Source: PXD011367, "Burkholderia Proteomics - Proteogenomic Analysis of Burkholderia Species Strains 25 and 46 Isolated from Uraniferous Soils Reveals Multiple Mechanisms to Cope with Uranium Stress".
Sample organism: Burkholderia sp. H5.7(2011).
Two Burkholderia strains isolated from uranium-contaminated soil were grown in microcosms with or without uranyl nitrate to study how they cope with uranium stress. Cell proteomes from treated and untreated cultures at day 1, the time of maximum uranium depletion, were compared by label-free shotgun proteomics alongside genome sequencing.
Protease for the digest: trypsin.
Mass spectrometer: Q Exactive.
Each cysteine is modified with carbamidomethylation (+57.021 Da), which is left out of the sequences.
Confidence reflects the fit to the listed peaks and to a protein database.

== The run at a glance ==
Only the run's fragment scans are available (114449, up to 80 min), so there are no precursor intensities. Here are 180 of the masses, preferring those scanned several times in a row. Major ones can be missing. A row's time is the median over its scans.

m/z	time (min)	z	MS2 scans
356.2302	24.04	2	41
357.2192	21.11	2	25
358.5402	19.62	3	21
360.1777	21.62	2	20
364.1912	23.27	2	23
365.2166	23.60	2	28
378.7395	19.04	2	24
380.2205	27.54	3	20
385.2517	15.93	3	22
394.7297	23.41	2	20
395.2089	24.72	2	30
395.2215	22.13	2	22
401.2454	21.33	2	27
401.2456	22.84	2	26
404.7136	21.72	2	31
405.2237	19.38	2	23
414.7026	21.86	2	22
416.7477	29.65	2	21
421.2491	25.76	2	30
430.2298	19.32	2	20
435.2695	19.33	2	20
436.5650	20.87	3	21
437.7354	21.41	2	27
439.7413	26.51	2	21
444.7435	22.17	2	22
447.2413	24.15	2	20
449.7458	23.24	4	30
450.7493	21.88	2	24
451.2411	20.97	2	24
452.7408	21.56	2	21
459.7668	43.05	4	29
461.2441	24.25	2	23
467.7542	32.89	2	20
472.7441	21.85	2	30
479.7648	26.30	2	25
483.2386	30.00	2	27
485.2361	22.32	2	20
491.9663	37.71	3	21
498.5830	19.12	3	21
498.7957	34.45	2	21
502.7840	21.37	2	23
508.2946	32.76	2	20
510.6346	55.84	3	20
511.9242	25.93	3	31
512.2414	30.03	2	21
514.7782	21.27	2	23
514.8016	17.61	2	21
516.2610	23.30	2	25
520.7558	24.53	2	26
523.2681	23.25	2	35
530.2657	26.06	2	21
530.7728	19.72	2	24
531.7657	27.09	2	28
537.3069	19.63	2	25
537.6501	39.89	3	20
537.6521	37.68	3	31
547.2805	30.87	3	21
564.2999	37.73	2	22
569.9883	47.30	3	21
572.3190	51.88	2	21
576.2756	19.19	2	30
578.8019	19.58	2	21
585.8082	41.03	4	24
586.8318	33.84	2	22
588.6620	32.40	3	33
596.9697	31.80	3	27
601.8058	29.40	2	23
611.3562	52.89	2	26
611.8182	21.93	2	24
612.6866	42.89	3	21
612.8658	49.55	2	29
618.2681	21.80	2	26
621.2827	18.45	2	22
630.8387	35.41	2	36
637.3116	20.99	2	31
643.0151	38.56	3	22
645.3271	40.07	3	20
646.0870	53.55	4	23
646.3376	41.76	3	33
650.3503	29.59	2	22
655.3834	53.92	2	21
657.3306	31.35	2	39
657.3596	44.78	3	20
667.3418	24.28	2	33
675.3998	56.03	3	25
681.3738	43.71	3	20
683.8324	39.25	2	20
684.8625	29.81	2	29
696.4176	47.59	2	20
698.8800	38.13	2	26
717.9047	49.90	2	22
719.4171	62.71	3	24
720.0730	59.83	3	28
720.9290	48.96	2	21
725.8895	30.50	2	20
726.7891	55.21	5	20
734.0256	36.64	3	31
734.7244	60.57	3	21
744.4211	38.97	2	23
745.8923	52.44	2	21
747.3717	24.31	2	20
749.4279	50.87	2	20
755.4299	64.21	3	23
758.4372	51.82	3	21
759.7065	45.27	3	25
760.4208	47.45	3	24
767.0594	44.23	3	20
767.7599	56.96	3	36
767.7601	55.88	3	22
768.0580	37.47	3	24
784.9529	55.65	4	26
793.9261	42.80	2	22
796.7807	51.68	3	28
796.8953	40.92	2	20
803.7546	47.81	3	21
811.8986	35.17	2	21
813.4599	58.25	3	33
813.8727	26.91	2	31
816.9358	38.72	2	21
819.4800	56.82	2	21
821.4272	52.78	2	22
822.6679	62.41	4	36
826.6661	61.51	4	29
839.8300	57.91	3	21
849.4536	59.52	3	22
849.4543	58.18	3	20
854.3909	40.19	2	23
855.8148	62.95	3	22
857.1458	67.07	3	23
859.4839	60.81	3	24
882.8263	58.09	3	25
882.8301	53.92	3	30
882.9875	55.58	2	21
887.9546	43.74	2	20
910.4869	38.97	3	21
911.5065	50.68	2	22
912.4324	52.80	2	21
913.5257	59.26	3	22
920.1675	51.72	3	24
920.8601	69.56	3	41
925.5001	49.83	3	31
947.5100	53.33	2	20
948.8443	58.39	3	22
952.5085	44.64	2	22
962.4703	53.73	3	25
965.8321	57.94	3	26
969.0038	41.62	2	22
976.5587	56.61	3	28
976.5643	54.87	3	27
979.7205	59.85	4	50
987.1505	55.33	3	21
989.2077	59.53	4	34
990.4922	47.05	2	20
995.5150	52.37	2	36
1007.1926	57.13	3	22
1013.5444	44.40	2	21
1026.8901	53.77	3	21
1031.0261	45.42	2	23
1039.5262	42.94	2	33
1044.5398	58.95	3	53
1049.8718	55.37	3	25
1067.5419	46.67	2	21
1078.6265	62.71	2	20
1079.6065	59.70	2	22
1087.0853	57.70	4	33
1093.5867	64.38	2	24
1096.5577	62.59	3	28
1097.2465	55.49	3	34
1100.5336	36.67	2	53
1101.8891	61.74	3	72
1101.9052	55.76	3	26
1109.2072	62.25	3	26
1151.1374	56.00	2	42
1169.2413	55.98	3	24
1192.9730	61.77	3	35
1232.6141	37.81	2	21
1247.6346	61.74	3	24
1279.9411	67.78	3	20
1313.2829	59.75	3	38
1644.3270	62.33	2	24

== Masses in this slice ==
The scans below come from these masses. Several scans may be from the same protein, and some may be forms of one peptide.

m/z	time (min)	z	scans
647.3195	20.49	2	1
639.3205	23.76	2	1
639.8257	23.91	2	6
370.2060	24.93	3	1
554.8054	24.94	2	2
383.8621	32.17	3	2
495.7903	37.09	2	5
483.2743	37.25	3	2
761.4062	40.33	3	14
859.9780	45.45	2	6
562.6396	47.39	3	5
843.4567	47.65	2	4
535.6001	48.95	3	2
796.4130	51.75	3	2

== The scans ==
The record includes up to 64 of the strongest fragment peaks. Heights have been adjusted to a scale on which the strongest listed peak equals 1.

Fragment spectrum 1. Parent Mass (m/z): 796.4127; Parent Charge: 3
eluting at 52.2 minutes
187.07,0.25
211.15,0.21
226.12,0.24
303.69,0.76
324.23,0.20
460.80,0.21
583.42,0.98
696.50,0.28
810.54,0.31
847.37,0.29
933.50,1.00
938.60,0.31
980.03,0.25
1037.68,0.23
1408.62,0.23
Match: LESM[Oxidation]LEQMGEGEVQNLPLIIK
Estimated confidence: 65%
Next best: LESMLEQM[Oxidation]GEGEVQNLPLIIK, probability 25%
Ions assigned (best match):
583.42: y5
810.54: y7
938.60: y8
847.37: b7
696.50: y6
187.07: internal-GE
1037.68: y9
211.15: internal-LP
324.23: internal-LPL

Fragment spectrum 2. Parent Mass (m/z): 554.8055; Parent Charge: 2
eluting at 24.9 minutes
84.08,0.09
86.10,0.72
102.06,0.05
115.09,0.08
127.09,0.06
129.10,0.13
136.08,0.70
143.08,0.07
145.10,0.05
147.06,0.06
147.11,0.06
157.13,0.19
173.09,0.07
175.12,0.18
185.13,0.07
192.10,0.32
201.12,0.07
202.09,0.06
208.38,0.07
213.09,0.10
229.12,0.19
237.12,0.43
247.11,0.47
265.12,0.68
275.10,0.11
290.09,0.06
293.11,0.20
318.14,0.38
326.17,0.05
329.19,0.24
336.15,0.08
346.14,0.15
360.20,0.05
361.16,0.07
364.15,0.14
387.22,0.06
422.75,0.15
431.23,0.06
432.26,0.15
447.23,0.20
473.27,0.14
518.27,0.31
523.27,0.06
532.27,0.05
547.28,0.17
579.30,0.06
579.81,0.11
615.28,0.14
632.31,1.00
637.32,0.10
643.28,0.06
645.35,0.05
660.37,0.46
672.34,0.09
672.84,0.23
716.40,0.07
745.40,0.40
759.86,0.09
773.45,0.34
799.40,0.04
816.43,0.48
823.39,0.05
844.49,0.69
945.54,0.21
Match: YTALLDREK
Estimated confidence: 99%
Ions assigned:
86.10: imm(L/I)
136.08: imm(Y)
844.49: y7
265.12: b2
816.43: b7-NH3
247.11: b2-H2O
660.37: y5
237.12: a2
318.14: b3-H2O
773.45: y6
945.54: y8
157.13: internal-AL-CO
229.12: internal-LD
547.28: y4
422.75: y7(2+)
432.26: y3
473.27: y8(2+)
129.10: y1-H2O
84.08: imm(K-NH3)
336.15: b3
185.13: internal-AL
173.09: internal-TA
201.12: internal-LD-CO
431.23: b4-H2O
147.11: y1
145.10: internal-TA-CO
102.06: imm(E)
Probable co-eluting peptide: EYAINASNAR (2+), giving y1 175.12, b2 293.11, y3 360.20, b3 364.15, y4 447.23, y5 518.27, y6 632.31, y7 745.40

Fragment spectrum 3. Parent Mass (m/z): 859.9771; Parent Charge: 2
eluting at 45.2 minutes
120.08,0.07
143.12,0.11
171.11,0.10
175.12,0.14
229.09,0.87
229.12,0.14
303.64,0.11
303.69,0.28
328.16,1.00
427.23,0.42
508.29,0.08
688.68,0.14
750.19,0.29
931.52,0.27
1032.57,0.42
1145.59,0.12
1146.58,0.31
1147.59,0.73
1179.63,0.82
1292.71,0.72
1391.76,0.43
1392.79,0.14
Match: NNVVIFTGELESLKR
Estimated confidence: 99%
Ions assigned:
328.16: b3
229.09: b2
1179.63: y10
1292.71: y11
1032.57: y9
427.23: b4
931.52: y8
175.12: y1
120.08: imm(F)

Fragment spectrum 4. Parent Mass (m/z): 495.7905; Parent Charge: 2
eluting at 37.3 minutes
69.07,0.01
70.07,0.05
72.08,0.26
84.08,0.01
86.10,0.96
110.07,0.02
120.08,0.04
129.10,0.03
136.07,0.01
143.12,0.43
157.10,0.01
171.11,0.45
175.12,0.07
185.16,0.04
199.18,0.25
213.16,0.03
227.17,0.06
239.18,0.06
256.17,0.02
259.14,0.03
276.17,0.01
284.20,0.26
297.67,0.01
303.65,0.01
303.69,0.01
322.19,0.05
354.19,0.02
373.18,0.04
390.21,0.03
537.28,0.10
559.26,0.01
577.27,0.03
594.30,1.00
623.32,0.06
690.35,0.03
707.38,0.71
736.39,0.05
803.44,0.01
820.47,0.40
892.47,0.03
Match: AVIIGFNTR
Estimated confidence: 99%
Ions assigned:
594.30: y5
86.10: imm(L/I)
707.38: y6
171.11: b2
143.12: a2
820.47: y7
72.08: imm(V)
284.20: b3
199.18: internal-II-CO
537.28: y4
175.12: y1
227.17: internal-II
185.16: internal-VI-CO
120.08: imm(F)
373.18: y3-NH3
390.21: y3
577.27: y5-NH3
213.16: internal-VI
259.14: y2-NH3
690.35: y6-NH3
354.19: y6(2+)
803.44: y7-NH3
276.17: y2

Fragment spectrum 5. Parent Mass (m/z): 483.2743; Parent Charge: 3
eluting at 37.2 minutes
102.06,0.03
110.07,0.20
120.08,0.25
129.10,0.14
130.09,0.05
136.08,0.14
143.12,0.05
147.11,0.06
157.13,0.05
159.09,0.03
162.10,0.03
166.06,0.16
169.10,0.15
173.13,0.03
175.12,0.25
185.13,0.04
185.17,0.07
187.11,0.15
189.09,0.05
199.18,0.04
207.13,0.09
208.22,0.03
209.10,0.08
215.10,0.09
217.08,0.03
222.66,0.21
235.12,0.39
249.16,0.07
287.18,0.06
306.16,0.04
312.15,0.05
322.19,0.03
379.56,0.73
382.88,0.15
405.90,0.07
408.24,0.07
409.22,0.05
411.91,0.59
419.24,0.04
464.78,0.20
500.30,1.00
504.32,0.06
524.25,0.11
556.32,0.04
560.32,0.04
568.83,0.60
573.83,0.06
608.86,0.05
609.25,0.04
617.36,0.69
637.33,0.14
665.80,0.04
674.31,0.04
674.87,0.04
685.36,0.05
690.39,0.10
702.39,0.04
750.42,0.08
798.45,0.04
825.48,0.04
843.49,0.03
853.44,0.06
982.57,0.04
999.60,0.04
Match: no reliable match

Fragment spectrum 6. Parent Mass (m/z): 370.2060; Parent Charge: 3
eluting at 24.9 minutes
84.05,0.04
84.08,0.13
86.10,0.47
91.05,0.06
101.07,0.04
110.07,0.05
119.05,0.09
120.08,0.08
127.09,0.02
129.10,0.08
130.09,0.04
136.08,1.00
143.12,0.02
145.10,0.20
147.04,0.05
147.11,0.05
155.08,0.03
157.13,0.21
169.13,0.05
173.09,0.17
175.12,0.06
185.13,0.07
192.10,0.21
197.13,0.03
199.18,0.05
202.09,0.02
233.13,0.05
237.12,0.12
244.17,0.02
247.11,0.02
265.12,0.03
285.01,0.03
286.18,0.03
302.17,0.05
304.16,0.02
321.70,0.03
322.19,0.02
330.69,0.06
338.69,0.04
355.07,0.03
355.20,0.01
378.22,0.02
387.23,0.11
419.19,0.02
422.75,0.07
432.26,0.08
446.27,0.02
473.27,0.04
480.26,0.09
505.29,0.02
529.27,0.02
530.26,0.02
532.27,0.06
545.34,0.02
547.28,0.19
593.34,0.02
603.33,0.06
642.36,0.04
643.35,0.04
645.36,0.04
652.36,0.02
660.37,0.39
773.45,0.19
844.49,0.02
Same neutral mass as scan 2, at another charge and at about the same time. Shared peaks include scan 2's y1, y3, y4, y5, y6, y7, y7(2+) and y8(2+).
Match: YTALLDREK
Estimated confidence: 99%
Ions assigned:
136.08: imm(Y)
86.10: imm(L/I)
660.37: y5
157.13: internal-AL-CO
145.10: internal-TA-CO
773.45: y6
547.28: y4
173.09: internal-TA
84.08: imm(K-NH3)
237.12: a2
387.23: y6(2+)
129.10: y1-H2O
432.26: y3
422.75: y7(2+)
185.13: internal-AL
330.69: y5(2+)
147.11: y1
130.09: y1-NH3
84.05: imm(E-H2O)
642.36: y5-H2O
473.27: y8(2+)
286.18: internal-TAL
265.12: b2
155.08: internal-TA-H2O
844.49: y7
530.26: y4-NH3
529.27: y4-H2O
247.11: b2-H2O

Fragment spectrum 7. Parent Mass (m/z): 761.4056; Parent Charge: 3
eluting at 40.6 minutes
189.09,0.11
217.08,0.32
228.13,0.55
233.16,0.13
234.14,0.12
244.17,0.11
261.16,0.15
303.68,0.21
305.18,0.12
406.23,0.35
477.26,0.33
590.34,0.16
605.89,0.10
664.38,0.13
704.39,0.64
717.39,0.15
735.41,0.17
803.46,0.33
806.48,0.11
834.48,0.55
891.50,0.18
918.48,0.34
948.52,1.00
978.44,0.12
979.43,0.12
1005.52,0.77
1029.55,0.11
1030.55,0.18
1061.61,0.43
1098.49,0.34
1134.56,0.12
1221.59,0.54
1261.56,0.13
Match: VQIVHSAVGGISESDVNLATASK
Estimated confidence: 99%
Ions assigned:
948.52: b10
1005.52: y10
704.39: y7
834.48: b8
228.13: b2
1221.59: y12
1061.61: b11
406.23: y4
918.48: y9
803.46: y8
477.26: y5
217.08: internal-SE
891.50: b9
735.41: b7
590.34: y6
717.39: b7-H2O
664.38: b6
234.14: y2
305.18: y3
1134.56: y11
189.09: internal-SE-CO
806.48: a8

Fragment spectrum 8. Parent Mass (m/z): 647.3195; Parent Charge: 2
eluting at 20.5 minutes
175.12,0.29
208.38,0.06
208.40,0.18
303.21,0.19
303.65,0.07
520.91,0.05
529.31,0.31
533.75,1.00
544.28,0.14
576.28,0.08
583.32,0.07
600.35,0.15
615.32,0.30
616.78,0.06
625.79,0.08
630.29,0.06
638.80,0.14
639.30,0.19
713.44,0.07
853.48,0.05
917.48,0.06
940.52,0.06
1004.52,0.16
Match: AAM[Oxidation]SGM[Oxidation]LAPEKR
Estimated confidence: 99%
Ions assigned:
529.31: y4
615.32: p-CH4SO(2+)
175.12: y1
639.30: p-NH3(2+)+i
303.21: y2
1004.52: y9
600.35: y5
638.80: p-NH3(2+)
544.28: y10-CH4SO(2+)
576.28: y10(2+)
713.44: y6
583.32: y5-NH3
940.52: y9-CH4SO
917.48: y8

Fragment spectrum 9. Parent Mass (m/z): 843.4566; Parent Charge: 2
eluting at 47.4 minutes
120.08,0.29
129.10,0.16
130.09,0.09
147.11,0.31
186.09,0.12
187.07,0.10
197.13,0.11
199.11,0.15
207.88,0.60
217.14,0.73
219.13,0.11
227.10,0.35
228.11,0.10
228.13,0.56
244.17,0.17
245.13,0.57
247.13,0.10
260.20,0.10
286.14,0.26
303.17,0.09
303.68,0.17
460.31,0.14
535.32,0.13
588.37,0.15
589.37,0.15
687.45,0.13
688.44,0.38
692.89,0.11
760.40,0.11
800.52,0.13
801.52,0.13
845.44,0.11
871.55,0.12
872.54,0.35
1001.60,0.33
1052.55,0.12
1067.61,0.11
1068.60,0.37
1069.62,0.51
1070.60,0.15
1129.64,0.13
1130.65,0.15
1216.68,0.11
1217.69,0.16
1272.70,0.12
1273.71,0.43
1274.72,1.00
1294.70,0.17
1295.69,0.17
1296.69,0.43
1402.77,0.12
Match: ADVQGSQEALVQSLLK
Estimated confidence: 90%
Ions assigned:
147.11: y1
286.14: b3
129.10: y1-H2O
588.37: y5
460.31: y4
687.45: y6
801.52: y7+i
800.52: y7
871.55: y8
1272.70: y12
260.20: y2
187.07: b2
130.09: y1-NH3

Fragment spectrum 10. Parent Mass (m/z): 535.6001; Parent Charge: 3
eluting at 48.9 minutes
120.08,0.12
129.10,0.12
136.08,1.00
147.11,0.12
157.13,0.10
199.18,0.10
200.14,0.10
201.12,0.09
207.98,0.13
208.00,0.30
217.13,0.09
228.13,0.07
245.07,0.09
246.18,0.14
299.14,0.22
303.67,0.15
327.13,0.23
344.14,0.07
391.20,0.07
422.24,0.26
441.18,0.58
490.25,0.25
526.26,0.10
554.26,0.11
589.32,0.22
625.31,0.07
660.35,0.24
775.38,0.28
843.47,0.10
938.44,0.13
Match: YYNIIYDAVDEVK
Estimated confidence: 99%
Ions assigned:
136.08: imm(Y)
441.18: b3
775.38: y7
490.25: y4
660.35: y6
327.13: b2
589.32: y5
299.14: a2
246.18: y2
938.44: y8
147.11: y1
129.10: y1-H2O
554.26: b4
200.14: internal-NI-CO
526.26: y9(2+)
245.07: internal-DE
344.14: internal-VDE
228.13: internal-NI

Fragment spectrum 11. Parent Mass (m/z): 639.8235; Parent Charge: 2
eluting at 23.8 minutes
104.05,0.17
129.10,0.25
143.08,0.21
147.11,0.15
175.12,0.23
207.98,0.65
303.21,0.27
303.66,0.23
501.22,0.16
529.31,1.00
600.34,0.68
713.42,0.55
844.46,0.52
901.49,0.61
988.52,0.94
Match: AAM[Oxidation]SGMLAPEKR via the M+1 peak
Estimated confidence: 99%
Ions assigned:
529.31: y4
988.52: y9
600.34: y5
901.49: y8
713.42: y6
844.46: y7
303.21: y2
175.12: y1
143.08: b2
104.05: imm(M)

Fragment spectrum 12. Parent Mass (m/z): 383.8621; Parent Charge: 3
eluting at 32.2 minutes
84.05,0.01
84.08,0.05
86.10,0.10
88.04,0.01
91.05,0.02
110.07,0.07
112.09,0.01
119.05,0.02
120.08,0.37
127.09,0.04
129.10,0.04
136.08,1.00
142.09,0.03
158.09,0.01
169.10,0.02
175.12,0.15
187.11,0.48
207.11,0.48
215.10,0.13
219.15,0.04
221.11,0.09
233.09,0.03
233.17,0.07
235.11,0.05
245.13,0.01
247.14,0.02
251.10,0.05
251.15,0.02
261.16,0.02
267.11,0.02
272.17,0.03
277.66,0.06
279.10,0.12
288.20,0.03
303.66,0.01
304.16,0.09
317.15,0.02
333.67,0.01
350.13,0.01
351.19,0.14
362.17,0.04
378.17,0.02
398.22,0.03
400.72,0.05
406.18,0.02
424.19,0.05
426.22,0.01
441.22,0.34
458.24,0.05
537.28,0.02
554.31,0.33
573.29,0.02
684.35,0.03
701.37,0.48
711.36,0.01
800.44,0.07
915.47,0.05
Match: AYDVFLHER
Estimated confidence: 99%
Ions assigned:
136.08: imm(Y)
207.11: a2
187.11: internal-DV-CO
701.37: y5
120.08: imm(F)
441.22: y3
554.31: y4
175.12: y1
351.19: y5(2+)
215.10: internal-DV
279.10: internal-YD
86.10: imm(L/I)
221.11: y3(2+)
304.16: y2
233.17: internal-FL-CO
110.07: imm(H)
800.44: y6
277.66: y4(2+)
458.24: y7(2+)
400.72: y6(2+)
915.47: y7
235.11: b2
251.10: internal-YD-CO
424.19: y3-NH3
362.17: internal-DVF
219.15: internal-VF-CO
684.35: y5-NH3
398.22: internal-FLH
247.14: internal-VF
267.11: internal-HE
378.17: internal-YDV
537.28: y4-NH3
251.15: internal-LH
261.16: internal-FL
88.04: imm(D)
158.09: y1-NH3
112.09: imm(R-NH3)
84.05: imm(E-H2O)
350.13: b3

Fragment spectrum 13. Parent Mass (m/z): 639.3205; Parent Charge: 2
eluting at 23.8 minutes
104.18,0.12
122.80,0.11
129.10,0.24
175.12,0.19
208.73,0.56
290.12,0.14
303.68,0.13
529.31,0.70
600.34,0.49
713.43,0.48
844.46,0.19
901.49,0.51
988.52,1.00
Compared with scan 8, this peptide measures about 16.00 Da lighter. Recurring here: that scan's y1, y4, y5 and y6. Shifted by that mass: that scan's y8 to 901.49, y9 to 988.52.
Match: AAM[Oxidation]SGMLAPEKR
Estimated confidence: 99%
Ions assigned:
988.52: y9
529.31: y4
901.49: y8
600.34: y5
713.43: y6
175.12: y1
844.46: y7
290.12: b3

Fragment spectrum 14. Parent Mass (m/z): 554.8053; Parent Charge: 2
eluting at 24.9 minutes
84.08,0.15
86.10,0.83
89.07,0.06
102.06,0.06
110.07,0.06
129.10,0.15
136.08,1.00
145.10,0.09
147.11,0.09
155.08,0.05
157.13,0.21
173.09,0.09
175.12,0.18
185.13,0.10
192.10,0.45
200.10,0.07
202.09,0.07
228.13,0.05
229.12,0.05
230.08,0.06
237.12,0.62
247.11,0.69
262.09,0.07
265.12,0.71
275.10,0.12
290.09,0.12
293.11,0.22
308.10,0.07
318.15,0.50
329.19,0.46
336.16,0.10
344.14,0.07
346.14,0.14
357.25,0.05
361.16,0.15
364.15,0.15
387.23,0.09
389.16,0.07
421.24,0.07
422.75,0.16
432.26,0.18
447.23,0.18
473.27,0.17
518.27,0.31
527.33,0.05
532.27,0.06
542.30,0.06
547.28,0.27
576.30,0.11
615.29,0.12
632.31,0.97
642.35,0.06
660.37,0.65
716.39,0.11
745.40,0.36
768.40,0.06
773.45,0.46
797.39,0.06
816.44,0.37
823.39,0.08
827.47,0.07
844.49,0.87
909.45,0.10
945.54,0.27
Same neutral mass as scan 6, in a different charge state and at about the same time. The peaks in common include scan 6's y3, y4, y5, y6, y6(2+), y7, y7(2+) and y8(2+).
Match: YTALLDREK
Estimated confidence: 99%
Ions assigned:
136.08: imm(Y)
844.49: y7
86.10: imm(L/I)
265.12: b2
247.11: b2-H2O
660.37: y5
237.12: a2
318.15: b3-H2O
773.45: y6
945.54: y8
547.28: y4
157.13: internal-AL-CO
432.26: y3
473.27: y8(2+)
422.75: y7(2+)
84.08: imm(K-NH3)
129.10: y1-H2O
336.16: b3
185.13: internal-AL
145.10: internal-TA-CO
147.11: y1
387.23: y6(2+)
173.09: internal-TA
827.47: y7-NH3
102.06: imm(E)
229.12: internal-LD
155.08: internal-TA-H2O
Probable co-eluting peptide: EYAINASNAR (2+), giving y1 175.12, b2 293.11, b3 364.15, y4 447.23, y5 518.27, y6 632.31, y7 745.40, y8 816.44

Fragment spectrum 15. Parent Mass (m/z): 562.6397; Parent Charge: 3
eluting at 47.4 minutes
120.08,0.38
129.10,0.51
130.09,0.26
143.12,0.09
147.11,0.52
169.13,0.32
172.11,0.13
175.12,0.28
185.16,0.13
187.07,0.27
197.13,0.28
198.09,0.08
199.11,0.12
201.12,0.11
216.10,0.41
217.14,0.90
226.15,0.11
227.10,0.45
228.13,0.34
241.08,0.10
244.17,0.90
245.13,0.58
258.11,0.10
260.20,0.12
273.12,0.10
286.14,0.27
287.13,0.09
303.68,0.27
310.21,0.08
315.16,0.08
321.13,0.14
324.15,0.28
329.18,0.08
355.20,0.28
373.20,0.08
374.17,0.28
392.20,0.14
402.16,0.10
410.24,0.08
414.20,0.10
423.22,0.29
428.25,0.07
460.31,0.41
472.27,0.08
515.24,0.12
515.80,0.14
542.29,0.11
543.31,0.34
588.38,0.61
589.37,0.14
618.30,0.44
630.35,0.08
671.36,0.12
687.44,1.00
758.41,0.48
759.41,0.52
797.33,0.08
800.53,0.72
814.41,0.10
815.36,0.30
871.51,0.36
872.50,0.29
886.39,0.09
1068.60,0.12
The same neutral mass as scan 9, in a different charge state and at about the same time. Shared peaks include that scan's b2, b3, y1, y2, y4, y5, y6 and y7.
Match: ADVQGSQEALVQSLLK
Estimated confidence: 99%
Ions assigned:
687.44: y6
800.53: y7
588.38: y5
147.11: y1
129.10: y1-H2O
460.31: y4
815.36: b8
286.14: b3
187.07: b2
130.09: y1-NH3
260.20: y2
273.12: internal-QGS
402.16: internal-GSQE
414.20: b4
886.39: b9
315.16: internal-VQS
797.33: b8-H2O
329.18: internal-QSL
Probable co-eluting peptide: MIFPEPVISQAVEPK (3+), giving y2 244.17, b2 245.13, b3 392.20, y5 543.31, b5 618.30, y7 758.41

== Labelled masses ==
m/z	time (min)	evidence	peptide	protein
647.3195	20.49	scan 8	AAM[Oxidation]SGM[Oxidation]LAPEKR	infB
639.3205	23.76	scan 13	AAM[Oxidation]SGMLAPEKR	infB
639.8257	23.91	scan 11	AAM[Oxidation]SGMLAPEKR via the M+1 peak	infB
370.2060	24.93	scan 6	YTALLDREK	Lrp/AsnC family transcriptional regulator (A0A8I1AV31)
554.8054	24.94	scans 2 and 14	YTALLDREK	Lrp/AsnC family transcriptional regulator (A0A8I1AV31)
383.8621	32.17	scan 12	AYDVFLHER	Lrp/AsnC family transcriptional regulator (A0A8I1AV31)
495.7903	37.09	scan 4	AVIIGFNTR	infB
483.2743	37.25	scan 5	unlabelled	-
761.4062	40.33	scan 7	VQIVHSAVGGISESDVNLATASK	infB
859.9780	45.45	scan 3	NNVVIFTGELESLKR	infB
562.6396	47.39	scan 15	ADVQGSQEALVQSLLK	infB
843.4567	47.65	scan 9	ADVQGSQEALVQSLLK	infB
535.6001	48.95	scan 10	YYNIIYDAVDEVK	infB
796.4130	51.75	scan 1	LESM[Oxidation]LEQMGEGEVQNLPLIIK (site uncertain)	infB

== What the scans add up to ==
- Scans 1, 3, 4, 7, 8, 9, 10, 11, 13 and 15: 7 peptides of Translation initiation factor IF-2 (infB, A0A102JV47, Burkholderia ubonensis). These scans cover residues 753-789, 797-828, 846-870 and 912-926 of its 968 residues.
- Scans 2, 6, 12 and 14: 2 peptides of Lrp/AsnC family transcriptional regulator (JAO13_25695, A0A8I1AV31, Burkholderia cepacia). These scans cover residues 56-64 and 121-129 of its 156 residues.